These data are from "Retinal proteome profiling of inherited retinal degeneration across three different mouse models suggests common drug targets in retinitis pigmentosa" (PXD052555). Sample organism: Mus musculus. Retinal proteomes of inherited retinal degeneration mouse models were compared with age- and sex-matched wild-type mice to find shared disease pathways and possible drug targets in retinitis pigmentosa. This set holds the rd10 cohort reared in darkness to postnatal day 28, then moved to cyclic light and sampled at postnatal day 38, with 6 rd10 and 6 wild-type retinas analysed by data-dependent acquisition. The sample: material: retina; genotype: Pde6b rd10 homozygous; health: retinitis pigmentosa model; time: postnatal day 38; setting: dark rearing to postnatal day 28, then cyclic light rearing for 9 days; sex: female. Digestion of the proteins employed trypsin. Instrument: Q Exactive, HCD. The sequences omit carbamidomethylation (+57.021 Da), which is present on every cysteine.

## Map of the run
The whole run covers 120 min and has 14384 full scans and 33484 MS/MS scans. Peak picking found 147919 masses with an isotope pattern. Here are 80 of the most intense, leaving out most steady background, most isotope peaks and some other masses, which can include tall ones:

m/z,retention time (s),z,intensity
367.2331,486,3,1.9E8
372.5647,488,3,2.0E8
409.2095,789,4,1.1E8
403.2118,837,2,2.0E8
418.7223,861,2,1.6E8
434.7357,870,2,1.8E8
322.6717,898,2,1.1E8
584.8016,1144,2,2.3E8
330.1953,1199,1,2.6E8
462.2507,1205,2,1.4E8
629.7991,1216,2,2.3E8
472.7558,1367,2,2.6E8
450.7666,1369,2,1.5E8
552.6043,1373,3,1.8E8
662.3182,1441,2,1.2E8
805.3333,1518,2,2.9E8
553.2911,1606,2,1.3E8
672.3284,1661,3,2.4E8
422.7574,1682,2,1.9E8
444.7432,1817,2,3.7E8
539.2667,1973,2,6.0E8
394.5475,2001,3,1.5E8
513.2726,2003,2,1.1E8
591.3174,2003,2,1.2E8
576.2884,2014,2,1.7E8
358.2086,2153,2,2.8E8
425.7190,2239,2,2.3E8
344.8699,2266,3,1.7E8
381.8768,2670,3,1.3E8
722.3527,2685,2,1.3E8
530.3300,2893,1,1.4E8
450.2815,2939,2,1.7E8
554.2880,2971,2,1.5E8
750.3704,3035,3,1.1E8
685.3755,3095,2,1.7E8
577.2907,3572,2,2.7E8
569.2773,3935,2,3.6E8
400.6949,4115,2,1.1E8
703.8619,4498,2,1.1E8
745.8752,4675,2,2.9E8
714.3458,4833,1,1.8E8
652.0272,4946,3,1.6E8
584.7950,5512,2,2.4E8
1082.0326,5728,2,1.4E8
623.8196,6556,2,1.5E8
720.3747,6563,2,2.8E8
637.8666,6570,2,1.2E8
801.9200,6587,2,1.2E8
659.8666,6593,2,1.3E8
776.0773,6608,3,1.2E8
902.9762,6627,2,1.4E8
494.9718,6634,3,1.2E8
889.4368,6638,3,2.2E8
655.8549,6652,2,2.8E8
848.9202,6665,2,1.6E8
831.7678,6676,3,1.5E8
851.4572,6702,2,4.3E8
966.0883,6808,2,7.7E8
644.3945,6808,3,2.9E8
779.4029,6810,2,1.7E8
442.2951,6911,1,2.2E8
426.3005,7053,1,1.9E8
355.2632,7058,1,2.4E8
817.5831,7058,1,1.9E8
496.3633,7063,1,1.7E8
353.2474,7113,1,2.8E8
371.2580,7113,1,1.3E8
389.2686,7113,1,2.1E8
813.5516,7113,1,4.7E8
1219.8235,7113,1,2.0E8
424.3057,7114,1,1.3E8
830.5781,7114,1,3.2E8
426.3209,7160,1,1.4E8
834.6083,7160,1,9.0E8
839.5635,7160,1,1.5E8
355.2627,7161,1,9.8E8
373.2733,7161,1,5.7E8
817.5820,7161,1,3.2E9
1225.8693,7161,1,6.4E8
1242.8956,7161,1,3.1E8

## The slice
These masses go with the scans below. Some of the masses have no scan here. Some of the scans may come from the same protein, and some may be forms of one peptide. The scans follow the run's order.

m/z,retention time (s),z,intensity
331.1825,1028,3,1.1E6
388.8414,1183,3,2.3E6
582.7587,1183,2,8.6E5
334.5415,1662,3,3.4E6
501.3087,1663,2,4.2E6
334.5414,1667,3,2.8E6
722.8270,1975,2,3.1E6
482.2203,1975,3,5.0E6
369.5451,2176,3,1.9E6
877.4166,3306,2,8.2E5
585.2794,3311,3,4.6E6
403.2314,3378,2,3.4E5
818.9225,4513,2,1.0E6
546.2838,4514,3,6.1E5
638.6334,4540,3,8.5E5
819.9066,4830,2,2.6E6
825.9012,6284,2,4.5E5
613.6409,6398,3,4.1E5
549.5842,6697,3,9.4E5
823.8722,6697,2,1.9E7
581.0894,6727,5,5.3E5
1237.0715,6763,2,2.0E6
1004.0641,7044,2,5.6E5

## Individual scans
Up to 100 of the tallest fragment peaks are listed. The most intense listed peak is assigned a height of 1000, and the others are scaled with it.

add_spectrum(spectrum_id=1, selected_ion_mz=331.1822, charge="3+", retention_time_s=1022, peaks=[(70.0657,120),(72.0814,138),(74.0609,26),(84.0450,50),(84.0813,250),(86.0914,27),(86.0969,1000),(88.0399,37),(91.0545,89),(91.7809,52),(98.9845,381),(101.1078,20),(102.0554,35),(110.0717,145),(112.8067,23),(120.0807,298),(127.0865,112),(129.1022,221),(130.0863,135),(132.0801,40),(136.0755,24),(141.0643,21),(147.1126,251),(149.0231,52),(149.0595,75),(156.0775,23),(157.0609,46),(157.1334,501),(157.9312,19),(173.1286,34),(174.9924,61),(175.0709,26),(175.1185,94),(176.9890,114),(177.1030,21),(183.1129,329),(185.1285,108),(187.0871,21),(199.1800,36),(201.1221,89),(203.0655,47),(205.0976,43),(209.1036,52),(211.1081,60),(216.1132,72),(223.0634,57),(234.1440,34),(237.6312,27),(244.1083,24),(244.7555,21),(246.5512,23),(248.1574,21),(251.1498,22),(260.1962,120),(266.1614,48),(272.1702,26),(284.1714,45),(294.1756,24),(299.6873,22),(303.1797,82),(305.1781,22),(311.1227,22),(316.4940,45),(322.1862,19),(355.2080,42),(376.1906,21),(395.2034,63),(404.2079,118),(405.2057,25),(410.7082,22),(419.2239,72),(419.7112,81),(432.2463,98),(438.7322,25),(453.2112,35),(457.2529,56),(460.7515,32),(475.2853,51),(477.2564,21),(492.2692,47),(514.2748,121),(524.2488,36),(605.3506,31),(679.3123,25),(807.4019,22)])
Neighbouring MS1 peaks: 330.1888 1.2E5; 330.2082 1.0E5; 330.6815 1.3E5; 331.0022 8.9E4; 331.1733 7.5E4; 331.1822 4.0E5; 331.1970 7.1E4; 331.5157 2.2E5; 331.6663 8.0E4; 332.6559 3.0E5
Sequence: ALSDLHAHK - 99%
Source protein: Hemoglobin subunit alpha (Hba, P01942) (or a close relative)
Ion assignments: 147.1126 -> y1; 74.0609 -> y1++; 284.1714 -> y2; 355.2080 -> y3; 492.2692 -> y4; 605.3506 -> y5; 303.1797 -> y5++; 807.4019 -> y7; 404.2079 -> y7++; 460.7515 -> y8++; 185.1285 -> b2; 129.1022 -> y1-H2O; 130.0863 -> y1-NH3; 266.1614 -> y2-H2O; 395.2034 -> y7-H2O++; 157.1334 -> a2; 322.1862 -> internal LHA; 453.2112 -> internal SDLH; 84.0813 -> imm K-NH3; 86.0969 -> imm L/I; 88.0399 -> imm D; 101.1078 -> imm K; 110.0717 -> imm H

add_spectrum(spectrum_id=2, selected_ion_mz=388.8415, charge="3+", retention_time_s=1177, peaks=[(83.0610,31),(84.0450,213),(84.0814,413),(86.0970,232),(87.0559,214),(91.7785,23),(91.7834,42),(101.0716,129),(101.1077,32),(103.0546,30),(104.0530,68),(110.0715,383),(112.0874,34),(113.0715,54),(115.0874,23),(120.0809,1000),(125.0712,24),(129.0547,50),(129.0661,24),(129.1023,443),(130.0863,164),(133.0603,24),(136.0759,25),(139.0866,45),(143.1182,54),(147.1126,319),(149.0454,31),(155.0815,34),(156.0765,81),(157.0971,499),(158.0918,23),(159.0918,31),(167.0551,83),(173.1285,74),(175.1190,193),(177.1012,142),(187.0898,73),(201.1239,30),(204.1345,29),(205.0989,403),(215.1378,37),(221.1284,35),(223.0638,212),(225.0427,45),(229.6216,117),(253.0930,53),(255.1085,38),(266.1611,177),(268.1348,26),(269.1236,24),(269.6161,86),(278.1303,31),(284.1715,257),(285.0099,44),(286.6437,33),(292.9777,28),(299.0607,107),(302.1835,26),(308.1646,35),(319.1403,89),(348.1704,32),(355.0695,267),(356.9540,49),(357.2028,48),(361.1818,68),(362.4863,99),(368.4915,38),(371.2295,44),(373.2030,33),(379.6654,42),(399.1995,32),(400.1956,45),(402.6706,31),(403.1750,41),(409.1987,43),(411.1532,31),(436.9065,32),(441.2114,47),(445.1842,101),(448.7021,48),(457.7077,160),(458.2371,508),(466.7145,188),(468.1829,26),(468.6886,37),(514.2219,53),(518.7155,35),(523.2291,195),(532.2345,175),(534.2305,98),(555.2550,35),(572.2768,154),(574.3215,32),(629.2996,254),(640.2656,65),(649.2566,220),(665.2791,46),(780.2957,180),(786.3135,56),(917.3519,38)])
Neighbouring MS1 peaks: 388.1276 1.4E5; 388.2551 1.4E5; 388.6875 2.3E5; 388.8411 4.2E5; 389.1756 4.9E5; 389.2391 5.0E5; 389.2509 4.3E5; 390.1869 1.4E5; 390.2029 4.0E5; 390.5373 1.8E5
Sequence: TMDRFDDHK - 99%
Source protein: V-type proton ATPase subunit S1 (Atp6ap1, Q9R1Q9)
Ion assignments: 147.1126 -> y1; 284.1715 -> y2; 399.1995 -> y3; 514.2219 -> y4; 409.1987 -> y6++; 466.7145 -> y7++; 532.2345 -> y8++; 129.1023 -> y1-H2O; 130.0863 -> y1-NH3; 266.1611 -> y2-H2O; 400.1956 -> y6-H2O++; 457.7077 -> y7-H2O++; 523.2291 -> y8-H2O++; 205.0989 -> a2; 403.1750 -> internal MDR; 534.2305 -> internal DRFD; 84.0814 -> imm K-NH3; 101.1077 -> imm K; 104.0530 -> imm M; 110.0715 -> imm H; 112.0874 -> imm R-NH3; 120.0809 -> imm F

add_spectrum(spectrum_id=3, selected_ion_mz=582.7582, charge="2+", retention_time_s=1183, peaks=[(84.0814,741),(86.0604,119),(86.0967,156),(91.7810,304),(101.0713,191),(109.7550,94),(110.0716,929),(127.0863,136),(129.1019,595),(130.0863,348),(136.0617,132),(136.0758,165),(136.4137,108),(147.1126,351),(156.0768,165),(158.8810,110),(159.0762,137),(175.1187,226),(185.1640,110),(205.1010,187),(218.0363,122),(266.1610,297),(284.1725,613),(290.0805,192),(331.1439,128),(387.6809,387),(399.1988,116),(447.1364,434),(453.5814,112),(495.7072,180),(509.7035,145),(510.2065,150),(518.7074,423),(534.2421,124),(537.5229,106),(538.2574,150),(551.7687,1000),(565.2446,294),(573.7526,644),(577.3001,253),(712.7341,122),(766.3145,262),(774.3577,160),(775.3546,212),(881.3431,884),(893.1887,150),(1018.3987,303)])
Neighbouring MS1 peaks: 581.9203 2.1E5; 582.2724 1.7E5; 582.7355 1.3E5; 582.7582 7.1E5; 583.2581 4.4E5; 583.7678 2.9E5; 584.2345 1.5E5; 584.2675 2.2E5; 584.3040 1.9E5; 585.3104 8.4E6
The same neutral mass as scan 2, at another charge and at about the same time. Shared peaks include scan 2's y1, y2 and y3.
Sequence: TMDRFDDHK - 90%
Source protein: V-type proton ATPase subunit S1 (Atp6ap1, Q9R1Q9)
Ion assignments: 147.1126 -> y1; 284.1725 -> y2; 399.1988 -> y3; 766.3145 -> b6; 881.3431 -> b7; 1018.3987 -> b8; 509.7035 -> b8++; 129.1019 -> y1-H2O; 130.0863 -> y1-NH3; 266.1610 -> y2-H2O; 205.1010 -> a2; 573.7526 -> precursor-H2O++; 84.0814 -> imm K-NH3; 110.0716 -> imm H; 510.2065 -> b8++ 13C

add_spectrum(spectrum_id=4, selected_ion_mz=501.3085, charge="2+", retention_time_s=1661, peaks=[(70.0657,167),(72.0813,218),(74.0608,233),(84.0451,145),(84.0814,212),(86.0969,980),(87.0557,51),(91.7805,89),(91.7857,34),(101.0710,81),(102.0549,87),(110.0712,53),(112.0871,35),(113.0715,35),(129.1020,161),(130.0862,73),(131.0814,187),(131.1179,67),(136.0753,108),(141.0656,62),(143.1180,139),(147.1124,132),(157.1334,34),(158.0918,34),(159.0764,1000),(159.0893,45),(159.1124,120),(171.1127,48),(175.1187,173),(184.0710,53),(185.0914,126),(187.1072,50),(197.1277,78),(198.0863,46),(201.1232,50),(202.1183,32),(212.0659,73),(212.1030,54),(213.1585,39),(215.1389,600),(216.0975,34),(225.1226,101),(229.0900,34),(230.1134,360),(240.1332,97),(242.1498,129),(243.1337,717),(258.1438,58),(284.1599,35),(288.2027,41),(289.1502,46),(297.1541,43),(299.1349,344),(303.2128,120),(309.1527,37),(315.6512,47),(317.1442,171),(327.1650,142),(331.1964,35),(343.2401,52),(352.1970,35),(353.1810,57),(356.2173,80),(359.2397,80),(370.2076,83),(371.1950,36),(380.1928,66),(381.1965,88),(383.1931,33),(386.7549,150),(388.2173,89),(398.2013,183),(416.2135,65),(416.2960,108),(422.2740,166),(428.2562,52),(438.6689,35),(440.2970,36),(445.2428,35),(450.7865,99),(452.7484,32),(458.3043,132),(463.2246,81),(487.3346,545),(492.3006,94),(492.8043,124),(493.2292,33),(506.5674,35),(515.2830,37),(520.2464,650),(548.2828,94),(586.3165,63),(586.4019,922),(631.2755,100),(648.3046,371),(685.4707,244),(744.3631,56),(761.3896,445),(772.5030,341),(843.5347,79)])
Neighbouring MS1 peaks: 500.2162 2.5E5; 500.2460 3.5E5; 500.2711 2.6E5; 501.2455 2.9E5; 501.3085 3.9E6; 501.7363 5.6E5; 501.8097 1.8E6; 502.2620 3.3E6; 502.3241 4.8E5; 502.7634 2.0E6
Sequence: TGASVVAIRK - 99%
Source protein: Heterochromatin protein 1-binding protein 3 (Hp1bp3, Q3TEA8)
Ion assignments: 147.1124 -> y1; 303.2128 -> y2; 416.2960 -> y3; 487.3346 -> y4; 586.4019 -> y5; 685.4707 -> y6; 343.2401 -> y6++; 772.5030 -> y7; 386.7549 -> y7++; 843.5347 -> y8; 422.2740 -> y8++; 450.7865 -> y9++; 159.0764 -> b2; 230.1134 -> b3; 317.1442 -> b4; 416.2135 -> b5; 515.2830 -> b6; 586.3165 -> b7; 428.2562 -> b9++; 129.1020 -> y1-H2O; 130.0862 -> y1-NH3; 141.0656 -> b2-H2O; 212.1030 -> b3-H2O; 299.1349 -> b4-H2O; 398.2013 -> b5-H2O; 74.0608 -> a1; 131.0814 -> a2; 202.1183 -> a3; 289.1502 -> a4; 388.2173 -> a5; 492.3006 -> precursor-H2O++; 143.1180 -> internal VA-CO; 159.1124 -> internal SV-CO; 171.1127 -> internal VA; 187.1072 -> internal SV; 198.0863 -> internal GAS-H2O; 216.0975 -> internal GAS; 240.1332 -> internal ASV-H2O; 258.1438 -> internal ASV; 440.2970 -> internal VAIR; 72.0813 -> imm V; 84.0814 -> imm K-NH3; 86.0969 -> imm L/I; 112.0871 -> imm R-NH3
Likely co-fragmented peptide: LELQGSNSR (2+, m/z 502.26): 175.1187 -> y1; 243.1337 -> b2; 356.2173 -> b3; 463.2246 -> y4; 520.2464 -> y5; 648.3046 -> y6; 761.3896 -> y7

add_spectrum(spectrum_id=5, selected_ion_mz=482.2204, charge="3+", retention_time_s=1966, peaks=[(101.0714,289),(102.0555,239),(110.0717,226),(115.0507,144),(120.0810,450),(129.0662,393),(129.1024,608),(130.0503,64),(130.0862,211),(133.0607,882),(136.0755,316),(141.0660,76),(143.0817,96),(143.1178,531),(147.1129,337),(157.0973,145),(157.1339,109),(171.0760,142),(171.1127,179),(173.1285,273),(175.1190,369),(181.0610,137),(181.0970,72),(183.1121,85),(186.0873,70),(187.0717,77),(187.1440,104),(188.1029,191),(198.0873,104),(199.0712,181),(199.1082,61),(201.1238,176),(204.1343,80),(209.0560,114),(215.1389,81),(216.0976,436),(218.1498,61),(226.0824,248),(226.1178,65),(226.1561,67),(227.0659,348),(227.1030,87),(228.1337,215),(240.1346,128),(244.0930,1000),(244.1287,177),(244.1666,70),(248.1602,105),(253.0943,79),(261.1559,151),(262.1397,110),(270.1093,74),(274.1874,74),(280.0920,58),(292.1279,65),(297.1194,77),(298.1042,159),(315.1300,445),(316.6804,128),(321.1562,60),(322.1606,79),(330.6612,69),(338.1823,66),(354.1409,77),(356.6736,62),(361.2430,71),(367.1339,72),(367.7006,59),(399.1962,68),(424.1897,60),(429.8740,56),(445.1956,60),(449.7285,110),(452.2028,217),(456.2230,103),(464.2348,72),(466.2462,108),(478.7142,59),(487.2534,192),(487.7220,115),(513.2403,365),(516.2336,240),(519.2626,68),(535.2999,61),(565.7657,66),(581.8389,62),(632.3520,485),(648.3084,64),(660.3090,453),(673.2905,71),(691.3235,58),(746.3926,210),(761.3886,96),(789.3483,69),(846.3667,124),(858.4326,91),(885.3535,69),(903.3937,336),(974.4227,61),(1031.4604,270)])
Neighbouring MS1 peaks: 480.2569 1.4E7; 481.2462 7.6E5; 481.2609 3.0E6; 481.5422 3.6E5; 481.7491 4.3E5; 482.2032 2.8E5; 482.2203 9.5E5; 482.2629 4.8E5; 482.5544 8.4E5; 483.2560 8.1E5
Sequence: DQAVGAGGEFGGHDK - 99%
Source protein: Vesicular inhibitory amino acid transporter (Slc32a1, O35633)
Ion assignments: 147.1129 -> y1; 262.1397 -> y2; 399.1962 -> y3; 456.2230 -> y4; 513.2403 -> y5; 660.3090 -> y6; 330.6612 -> y6++; 789.3483 -> y7; 846.3667 -> y8; 903.3937 -> y9; 452.2028 -> y9++; 974.4227 -> y10; 487.7220 -> y10++; 1031.4604 -> y11; 516.2336 -> y11++; 565.7657 -> y12++; 244.0930 -> b2; 315.1300 -> b3; 129.1024 -> y1-H2O; 130.0862 -> y1-NH3; 244.1287 -> y2-H2O; 478.7142 -> y10-H2O++; 226.0824 -> b2-H2O; 227.0659 -> b2-NH3; 297.1194 -> b3-H2O; 298.1042 -> b3-NH3; 216.0976 -> a2; 186.0873 -> internal GAG; 228.1337 -> internal AVG; 367.1339 -> internal GGHD; 101.0714 -> imm Q; 102.0555 -> imm E; 110.0717 -> imm H; 120.0810 -> imm F

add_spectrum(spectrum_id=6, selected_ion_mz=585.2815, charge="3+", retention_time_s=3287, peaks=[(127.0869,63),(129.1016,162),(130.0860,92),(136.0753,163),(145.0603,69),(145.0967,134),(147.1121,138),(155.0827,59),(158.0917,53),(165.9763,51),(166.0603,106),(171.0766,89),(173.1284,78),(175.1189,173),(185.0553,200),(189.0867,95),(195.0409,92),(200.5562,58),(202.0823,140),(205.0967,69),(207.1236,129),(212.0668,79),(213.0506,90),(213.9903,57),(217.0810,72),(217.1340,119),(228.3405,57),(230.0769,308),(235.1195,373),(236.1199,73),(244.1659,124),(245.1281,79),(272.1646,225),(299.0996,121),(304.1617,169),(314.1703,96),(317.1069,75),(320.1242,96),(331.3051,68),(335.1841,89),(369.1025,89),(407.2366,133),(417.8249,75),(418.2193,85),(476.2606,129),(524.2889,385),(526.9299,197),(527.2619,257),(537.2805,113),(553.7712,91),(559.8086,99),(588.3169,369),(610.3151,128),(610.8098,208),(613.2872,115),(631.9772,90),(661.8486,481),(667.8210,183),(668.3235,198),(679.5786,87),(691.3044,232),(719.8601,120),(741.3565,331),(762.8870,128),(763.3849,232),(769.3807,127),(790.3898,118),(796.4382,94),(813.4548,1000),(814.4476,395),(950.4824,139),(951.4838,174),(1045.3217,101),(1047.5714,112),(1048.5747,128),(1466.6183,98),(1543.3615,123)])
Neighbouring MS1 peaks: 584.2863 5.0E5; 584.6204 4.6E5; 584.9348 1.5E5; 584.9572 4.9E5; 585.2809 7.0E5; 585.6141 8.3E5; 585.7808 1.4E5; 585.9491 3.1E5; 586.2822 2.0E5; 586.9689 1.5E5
Sequence: DNSDFGAPHPQVQSVR - 99%
Source protein: Beta-crystallin B2 (Crybb2, P62696)
Ion assignments: 175.1189 -> y1; 813.4548 -> y7; 407.2366 -> y7++; 1047.5714 -> y9; 524.2889 -> y9++; 559.8086 -> y10++; 588.3169 -> y11++; 661.8486 -> y12++; 762.8870 -> y14++; 230.0769 -> b2; 317.1069 -> b3; 158.0917 -> y1-NH3; 796.4382 -> y7-NH3; 212.0668 -> b2-H2O; 213.0506 -> b2-NH3; 299.0996 -> b3-H2O; 202.0823 -> a2; 320.1242 -> internal DFG; 763.3849 -> y14++ 13C; 1048.5747 -> y9 13C

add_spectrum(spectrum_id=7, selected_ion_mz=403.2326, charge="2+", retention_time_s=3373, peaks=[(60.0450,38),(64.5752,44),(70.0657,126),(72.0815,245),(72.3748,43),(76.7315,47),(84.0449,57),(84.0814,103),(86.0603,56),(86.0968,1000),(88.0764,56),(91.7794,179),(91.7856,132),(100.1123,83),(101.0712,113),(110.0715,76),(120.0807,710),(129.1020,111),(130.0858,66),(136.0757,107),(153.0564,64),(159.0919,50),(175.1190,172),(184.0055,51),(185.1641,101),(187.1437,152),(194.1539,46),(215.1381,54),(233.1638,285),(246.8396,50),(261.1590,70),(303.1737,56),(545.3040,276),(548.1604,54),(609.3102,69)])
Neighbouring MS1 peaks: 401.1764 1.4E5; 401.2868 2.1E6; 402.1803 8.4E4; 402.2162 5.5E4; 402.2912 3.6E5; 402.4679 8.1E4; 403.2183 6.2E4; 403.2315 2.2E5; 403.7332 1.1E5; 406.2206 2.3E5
Sequence: unidentified

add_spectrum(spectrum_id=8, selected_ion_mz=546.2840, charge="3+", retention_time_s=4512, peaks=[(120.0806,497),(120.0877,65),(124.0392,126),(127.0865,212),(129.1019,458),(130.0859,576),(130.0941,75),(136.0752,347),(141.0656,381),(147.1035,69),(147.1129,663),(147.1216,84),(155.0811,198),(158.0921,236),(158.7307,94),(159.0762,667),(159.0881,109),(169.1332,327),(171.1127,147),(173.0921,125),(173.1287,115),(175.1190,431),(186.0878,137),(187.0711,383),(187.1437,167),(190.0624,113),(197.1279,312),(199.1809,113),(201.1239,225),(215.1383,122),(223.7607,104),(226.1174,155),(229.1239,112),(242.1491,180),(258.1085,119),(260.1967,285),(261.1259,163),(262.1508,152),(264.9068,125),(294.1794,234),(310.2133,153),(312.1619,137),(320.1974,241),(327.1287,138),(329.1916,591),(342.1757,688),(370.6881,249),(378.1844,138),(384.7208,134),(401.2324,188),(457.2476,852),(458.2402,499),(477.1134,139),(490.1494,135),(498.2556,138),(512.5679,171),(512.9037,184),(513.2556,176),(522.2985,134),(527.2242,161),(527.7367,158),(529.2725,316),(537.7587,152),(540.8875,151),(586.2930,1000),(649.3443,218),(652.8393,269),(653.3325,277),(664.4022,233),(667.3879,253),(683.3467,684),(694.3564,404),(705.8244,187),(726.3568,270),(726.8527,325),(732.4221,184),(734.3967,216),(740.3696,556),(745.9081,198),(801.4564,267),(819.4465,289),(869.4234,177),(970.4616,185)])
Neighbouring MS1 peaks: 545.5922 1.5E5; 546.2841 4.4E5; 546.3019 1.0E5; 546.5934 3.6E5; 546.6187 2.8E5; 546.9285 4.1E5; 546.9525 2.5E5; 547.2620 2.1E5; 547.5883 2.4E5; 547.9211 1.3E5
Sequence: PVLM[Oxidation]PLTEGPGAEGPR - 98%
Source protein: Transcription intermediary factor 1-beta (Trim28, Q62318)
Ion assignments: 175.1190 -> y1; 329.1916 -> y3; 458.2402 -> y4; 529.2725 -> y5; 586.2930 -> y6; 683.3467 -> y7; 342.1757 -> y7++; 740.3696 -> y8; 370.6881 -> y8++; 869.4234 -> y9; 970.4616 -> y10; 197.1279 -> b2; 310.2133 -> b3; 457.2476 -> b4; 667.3879 -> b6; 158.0921 -> y1-NH3; 312.1619 -> y3-NH3; 169.1332 -> a2; 226.1174 -> internal PGA; 258.1085 -> internal GAE; 498.2556 -> internal PLTEG

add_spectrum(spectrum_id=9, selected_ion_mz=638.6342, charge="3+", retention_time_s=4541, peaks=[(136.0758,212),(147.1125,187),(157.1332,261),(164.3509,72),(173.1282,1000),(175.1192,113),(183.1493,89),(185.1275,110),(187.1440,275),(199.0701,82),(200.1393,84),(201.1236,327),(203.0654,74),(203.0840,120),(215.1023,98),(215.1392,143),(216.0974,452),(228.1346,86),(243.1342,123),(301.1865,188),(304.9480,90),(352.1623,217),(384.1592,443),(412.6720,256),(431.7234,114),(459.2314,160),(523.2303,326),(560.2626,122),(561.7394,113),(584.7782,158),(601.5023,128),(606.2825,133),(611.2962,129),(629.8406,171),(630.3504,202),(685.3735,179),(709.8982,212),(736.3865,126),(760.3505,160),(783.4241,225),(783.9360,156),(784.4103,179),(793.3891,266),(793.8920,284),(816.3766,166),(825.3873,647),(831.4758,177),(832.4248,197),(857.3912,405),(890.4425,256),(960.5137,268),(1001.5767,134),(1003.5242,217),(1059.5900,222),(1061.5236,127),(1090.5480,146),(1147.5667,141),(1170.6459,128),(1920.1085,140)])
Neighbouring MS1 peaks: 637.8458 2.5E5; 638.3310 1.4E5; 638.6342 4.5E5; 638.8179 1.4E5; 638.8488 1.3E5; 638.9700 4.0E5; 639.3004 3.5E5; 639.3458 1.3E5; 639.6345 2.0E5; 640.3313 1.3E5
Sequence: SIDVDRGFLSGPM[Oxidation]GSGM[Oxidation]R - 90%
Source protein: Myelin expression factor 2 (Myef2, Q8C854)
Ion assignments: 175.1192 -> y1; 523.2303 -> y5; 384.1592 -> y7++; 412.6720 -> y8++; 857.3912 -> y16++; 201.1236 -> b2; 890.4425 -> b8; 1003.5242 -> b9; 1090.5480 -> b10; 1147.5667 -> b11; 459.2314 -> y5-CH4SO; 352.1623 -> y7-CH4SO++; 825.3873 -> y16-CH4SO++; 173.1282 -> a2

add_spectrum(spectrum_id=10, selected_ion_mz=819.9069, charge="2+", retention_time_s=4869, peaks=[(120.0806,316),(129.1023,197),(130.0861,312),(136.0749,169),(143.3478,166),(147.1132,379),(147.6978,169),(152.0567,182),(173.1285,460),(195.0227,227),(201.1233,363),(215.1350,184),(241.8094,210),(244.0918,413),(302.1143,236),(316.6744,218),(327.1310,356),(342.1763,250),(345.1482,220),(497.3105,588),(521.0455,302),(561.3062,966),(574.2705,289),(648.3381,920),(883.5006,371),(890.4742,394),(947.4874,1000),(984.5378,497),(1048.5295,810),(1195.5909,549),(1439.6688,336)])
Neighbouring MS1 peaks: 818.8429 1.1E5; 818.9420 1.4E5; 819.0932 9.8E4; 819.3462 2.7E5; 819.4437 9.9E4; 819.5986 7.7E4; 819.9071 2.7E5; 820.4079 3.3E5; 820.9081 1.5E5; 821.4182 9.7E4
Sequence: no reliable match

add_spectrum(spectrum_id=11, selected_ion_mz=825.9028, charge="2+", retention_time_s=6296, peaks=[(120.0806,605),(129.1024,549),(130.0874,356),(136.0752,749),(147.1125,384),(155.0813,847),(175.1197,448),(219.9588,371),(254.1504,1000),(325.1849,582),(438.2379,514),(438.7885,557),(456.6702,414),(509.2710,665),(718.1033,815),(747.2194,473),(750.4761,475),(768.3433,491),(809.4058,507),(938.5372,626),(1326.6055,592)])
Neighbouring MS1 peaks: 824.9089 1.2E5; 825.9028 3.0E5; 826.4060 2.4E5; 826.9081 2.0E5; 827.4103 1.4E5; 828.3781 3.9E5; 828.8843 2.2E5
Sequence: GPVAGWM[Oxidation]NALEAYQK - 90%
Source protein: Cytosolic non-specific dipeptidase (Cndp2, Q9D1A2)
Ion assignments: 147.1125 -> y1; 438.2379 -> y3; 509.2710 -> y4; 1326.6055 -> y11; 155.0813 -> b2; 254.1504 -> b3; 325.1849 -> b4; 129.1024 -> y1-H2O; 130.0874 -> y1-NH3; 136.0752 -> imm Y

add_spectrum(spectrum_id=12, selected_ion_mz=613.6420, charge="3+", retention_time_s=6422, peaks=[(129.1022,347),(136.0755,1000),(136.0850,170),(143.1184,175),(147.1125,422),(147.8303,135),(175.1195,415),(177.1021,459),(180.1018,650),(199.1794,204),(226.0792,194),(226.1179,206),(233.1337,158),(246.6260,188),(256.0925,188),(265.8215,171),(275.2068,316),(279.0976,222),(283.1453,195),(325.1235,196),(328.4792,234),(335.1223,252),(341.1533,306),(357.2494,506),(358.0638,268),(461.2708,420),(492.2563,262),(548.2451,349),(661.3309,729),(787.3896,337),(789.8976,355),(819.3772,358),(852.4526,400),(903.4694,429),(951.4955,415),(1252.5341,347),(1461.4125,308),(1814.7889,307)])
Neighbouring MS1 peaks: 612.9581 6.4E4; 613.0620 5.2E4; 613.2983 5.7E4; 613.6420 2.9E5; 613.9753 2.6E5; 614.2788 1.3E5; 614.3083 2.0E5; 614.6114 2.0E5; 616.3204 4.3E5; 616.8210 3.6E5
Sequence: unassigned

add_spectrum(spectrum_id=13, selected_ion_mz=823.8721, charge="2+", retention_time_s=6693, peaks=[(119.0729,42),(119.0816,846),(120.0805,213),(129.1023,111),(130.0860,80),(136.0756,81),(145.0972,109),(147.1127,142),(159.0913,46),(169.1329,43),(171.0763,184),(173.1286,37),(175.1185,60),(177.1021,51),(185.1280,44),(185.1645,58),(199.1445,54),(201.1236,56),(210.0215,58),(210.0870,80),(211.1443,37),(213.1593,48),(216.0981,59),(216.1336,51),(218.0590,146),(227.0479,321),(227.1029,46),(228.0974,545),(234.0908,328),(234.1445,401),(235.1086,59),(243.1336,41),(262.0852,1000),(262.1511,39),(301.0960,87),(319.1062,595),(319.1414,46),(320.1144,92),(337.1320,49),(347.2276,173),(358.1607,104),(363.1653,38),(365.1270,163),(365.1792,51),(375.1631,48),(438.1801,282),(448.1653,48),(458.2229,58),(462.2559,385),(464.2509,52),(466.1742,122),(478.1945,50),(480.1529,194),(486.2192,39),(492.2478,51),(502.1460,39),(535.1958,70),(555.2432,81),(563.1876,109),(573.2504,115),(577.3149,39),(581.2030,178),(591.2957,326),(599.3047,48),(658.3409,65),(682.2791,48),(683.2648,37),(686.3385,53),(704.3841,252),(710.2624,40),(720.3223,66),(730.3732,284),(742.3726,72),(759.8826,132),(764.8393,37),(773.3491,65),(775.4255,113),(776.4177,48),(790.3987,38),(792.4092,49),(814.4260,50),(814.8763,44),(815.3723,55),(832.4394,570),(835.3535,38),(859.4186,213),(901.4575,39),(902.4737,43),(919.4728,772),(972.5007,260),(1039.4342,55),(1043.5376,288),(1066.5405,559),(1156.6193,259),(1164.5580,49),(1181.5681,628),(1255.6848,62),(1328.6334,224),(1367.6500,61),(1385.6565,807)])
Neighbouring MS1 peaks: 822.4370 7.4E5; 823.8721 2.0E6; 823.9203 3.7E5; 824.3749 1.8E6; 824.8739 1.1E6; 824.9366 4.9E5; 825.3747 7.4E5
Sequence: TCGFDFSGALEDISK - 99%
Source protein: Aspartate aminotransferase, mitochondrial (Got2, P05202)
Ion assignments: 147.1127 -> y1; 234.1445 -> y2; 347.2276 -> y3; 462.2559 -> y4; 591.2957 -> y5; 704.3841 -> y6; 775.4255 -> y7; 832.4394 -> y8; 919.4728 -> y9; 1066.5405 -> y10; 1181.5681 -> y11; 1328.6334 -> y12; 1385.6565 -> y13; 773.3491 -> y14++; 262.0852 -> b2; 319.1062 -> b3; 466.1742 -> b4; 581.2030 -> b5; 129.1023 -> y1-H2O; 130.0860 -> y1-NH3; 216.1336 -> y2-H2O; 814.4260 -> y8-H2O; 901.4575 -> y9-H2O; 1367.6500 -> y13-H2O; 764.8393 -> y14-NH3++; 301.0960 -> b3-H2O; 448.1653 -> b4-H2O; 563.1876 -> b5-H2O; 710.2624 -> b6-H2O; 234.0908 -> a2; 438.1801 -> a4; 173.1286 -> internal IS-CO; 185.1280 -> internal AL; 201.1236 -> internal IS; 216.0981 -> internal SGA; 218.0590 -> internal CG; 235.1086 -> internal FS; 243.1336 -> internal LE; 358.1607 -> internal LED; 363.1653 -> internal FSGA; 365.1270 -> internal CGF; 480.1529 -> internal CGFD; 120.0805 -> imm F

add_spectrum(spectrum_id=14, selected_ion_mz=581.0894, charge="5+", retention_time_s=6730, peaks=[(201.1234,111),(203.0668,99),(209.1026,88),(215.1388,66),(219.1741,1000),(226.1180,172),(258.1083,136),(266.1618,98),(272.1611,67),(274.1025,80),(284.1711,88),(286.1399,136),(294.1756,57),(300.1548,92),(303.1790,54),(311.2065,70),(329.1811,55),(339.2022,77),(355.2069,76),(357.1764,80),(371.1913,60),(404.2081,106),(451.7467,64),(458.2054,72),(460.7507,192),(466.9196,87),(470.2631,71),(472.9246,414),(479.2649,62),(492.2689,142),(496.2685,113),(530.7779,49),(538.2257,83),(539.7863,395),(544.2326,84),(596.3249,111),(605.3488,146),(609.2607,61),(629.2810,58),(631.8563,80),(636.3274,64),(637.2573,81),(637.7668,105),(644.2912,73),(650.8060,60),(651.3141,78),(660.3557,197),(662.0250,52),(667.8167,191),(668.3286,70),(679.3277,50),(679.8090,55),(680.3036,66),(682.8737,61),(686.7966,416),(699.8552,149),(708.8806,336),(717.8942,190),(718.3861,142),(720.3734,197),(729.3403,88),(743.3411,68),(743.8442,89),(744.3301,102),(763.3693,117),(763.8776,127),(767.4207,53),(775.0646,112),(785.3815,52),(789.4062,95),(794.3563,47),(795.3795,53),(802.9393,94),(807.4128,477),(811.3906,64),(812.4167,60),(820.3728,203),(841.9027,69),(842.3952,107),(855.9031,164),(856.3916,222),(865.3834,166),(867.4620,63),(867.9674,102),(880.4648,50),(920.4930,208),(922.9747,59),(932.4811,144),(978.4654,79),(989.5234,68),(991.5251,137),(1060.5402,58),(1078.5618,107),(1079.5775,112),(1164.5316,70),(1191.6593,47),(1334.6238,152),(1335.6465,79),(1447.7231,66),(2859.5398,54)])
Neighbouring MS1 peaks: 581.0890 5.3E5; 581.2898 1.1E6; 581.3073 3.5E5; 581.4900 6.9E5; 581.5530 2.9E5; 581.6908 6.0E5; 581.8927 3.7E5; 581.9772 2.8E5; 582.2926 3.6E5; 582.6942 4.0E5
Sequence: not identified

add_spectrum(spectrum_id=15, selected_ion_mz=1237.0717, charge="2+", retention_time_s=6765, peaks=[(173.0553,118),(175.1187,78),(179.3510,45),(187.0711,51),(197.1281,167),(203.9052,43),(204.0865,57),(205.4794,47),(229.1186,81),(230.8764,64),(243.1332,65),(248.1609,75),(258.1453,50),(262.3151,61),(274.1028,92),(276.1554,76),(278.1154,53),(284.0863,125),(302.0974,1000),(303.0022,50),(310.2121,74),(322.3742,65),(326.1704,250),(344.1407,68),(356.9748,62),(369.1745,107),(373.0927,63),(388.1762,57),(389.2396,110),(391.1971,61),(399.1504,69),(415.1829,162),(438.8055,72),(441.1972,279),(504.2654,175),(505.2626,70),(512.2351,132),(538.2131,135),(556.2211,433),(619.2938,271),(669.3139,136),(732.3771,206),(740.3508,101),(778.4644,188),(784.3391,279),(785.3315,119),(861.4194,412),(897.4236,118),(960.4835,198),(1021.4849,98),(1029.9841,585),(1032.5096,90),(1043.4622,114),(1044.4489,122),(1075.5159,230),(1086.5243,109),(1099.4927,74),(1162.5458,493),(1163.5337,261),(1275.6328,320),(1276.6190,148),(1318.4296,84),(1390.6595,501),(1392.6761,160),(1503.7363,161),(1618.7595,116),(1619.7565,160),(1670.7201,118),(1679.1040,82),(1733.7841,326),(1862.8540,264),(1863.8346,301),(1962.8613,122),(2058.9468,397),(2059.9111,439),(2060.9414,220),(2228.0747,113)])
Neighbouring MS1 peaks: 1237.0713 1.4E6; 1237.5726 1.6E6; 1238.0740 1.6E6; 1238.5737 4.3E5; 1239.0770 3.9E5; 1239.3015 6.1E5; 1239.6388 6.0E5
Sequence: DGELPVEDDIDLSDVELDDLEK - 99%
Source protein: Protein disulfide-isomerase A6 (Pdia6, Q922R8)
Ion assignments: 276.1554 -> y2; 389.2396 -> y3; 504.2654 -> y4; 619.2938 -> y5; 732.3771 -> y6; 861.4194 -> y7; 960.4835 -> y8; 1075.5159 -> y9; 1162.5458 -> y10; 1275.6328 -> y11; 1390.6595 -> y12; 1503.7363 -> y13; 1618.7595 -> y14; 1733.7841 -> y15; 1862.8540 -> y16; 2058.9468 -> y18; 1029.9841 -> y18++; 1086.5243 -> y19++; 173.0553 -> b2; 302.0974 -> b3; 415.1829 -> b4; 512.2351 -> b5; 740.3508 -> b7; 258.1453 -> y2-H2O; 284.0863 -> b3-H2O; 274.1028 -> a3; 187.0711 -> internal GE; 197.1281 -> internal PV; 229.1186 -> internal VE; 243.1332 -> internal EL; 310.2121 -> internal LPV; 326.1704 -> internal PVE; 441.1972 -> internal PVED; 556.2211 -> internal PVEDD; 1619.7565 -> y14 13C

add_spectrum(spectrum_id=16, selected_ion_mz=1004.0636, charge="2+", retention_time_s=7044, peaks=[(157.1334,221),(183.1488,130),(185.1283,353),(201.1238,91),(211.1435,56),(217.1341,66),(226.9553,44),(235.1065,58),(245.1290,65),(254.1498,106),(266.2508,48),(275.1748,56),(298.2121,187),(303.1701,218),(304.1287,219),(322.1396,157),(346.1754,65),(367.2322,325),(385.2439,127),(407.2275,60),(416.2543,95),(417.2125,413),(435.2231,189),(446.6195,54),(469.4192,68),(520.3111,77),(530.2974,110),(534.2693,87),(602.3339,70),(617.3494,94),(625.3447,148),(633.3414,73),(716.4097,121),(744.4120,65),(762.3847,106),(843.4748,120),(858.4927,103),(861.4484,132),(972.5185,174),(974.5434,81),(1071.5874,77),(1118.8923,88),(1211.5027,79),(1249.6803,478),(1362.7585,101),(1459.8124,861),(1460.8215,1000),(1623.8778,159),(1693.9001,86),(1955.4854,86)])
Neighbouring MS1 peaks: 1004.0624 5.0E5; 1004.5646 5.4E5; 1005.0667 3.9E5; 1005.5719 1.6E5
Sequence: ALLSYPLPFFAAVEVLEK - 99%
Source protein: Vesicular inhibitory amino acid transporter (Slc32a1, O35633)
Ion assignments: 617.3494 -> y5; 858.4927 -> y8; 1249.6803 -> y11; 625.3447 -> y11++; 1362.7585 -> y12; 1459.8124 -> y13; 185.1283 -> b2; 298.2121 -> b3; 385.2439 -> b4; 367.2322 -> b4-H2O; 530.2974 -> b5-H2O; 157.1334 -> a2; 183.1488 -> internal PL-CO; 201.1238 -> internal LS; 211.1435 -> internal PL; 217.1341 -> internal PF-CO; 245.1290 -> internal PF; 534.2693 -> internal PFFAA; 602.3339 -> internal PLPFF; 633.3414 -> internal PFFAAV; 1460.8215 -> y13 13C

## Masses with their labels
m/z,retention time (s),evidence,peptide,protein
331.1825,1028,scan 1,ALSDLHAHK,Hba (or a close relative)
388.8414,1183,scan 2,TMDRFDDHK,Atp6ap1
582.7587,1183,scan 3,TMDRFDDHK,Atp6ap1
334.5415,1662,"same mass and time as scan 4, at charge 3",TGASVVAIRK,Hp1bp3
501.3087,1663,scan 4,TGASVVAIRK,Hp1bp3
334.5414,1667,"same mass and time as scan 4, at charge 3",TGASVVAIRK,Hp1bp3
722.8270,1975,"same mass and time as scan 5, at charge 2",DQAVGAGGEFGGHDK,Slc32a1
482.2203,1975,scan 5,DQAVGAGGEFGGHDK,Slc32a1
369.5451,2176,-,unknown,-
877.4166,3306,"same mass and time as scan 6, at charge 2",DNSDFGAPHPQVQSVR,Crybb2
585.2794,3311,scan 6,DNSDFGAPHPQVQSVR,Crybb2
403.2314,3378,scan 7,unknown,-
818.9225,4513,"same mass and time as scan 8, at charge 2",PVLM[Oxidation]PLTEGPGAEGPR,Trim28
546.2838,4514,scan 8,PVLM[Oxidation]PLTEGPGAEGPR,Trim28
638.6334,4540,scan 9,SIDVDRGFLSGPM[Oxidation]GSGM[Oxidation]R,Myef2
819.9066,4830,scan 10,unknown,-
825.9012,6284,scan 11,GPVAGWM[Oxidation]NALEAYQK,Cndp2
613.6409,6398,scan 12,unknown,-
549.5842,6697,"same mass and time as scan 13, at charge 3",TCGFDFSGALEDISK,Got2
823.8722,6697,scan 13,TCGFDFSGALEDISK,Got2
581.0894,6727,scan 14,unknown,-
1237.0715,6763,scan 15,DGELPVEDDIDLSDVELDDLEK,Pdia6
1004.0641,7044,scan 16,ALLSYPLPFFAAVEVLEK,Slc32a1

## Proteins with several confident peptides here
- Scans 5 and 16: 2 peptides of Vesicular inhibitory amino acid transporter (Slc32a1, O35633). These scans cover residues 99-113 and 390-407 of its 525 residues.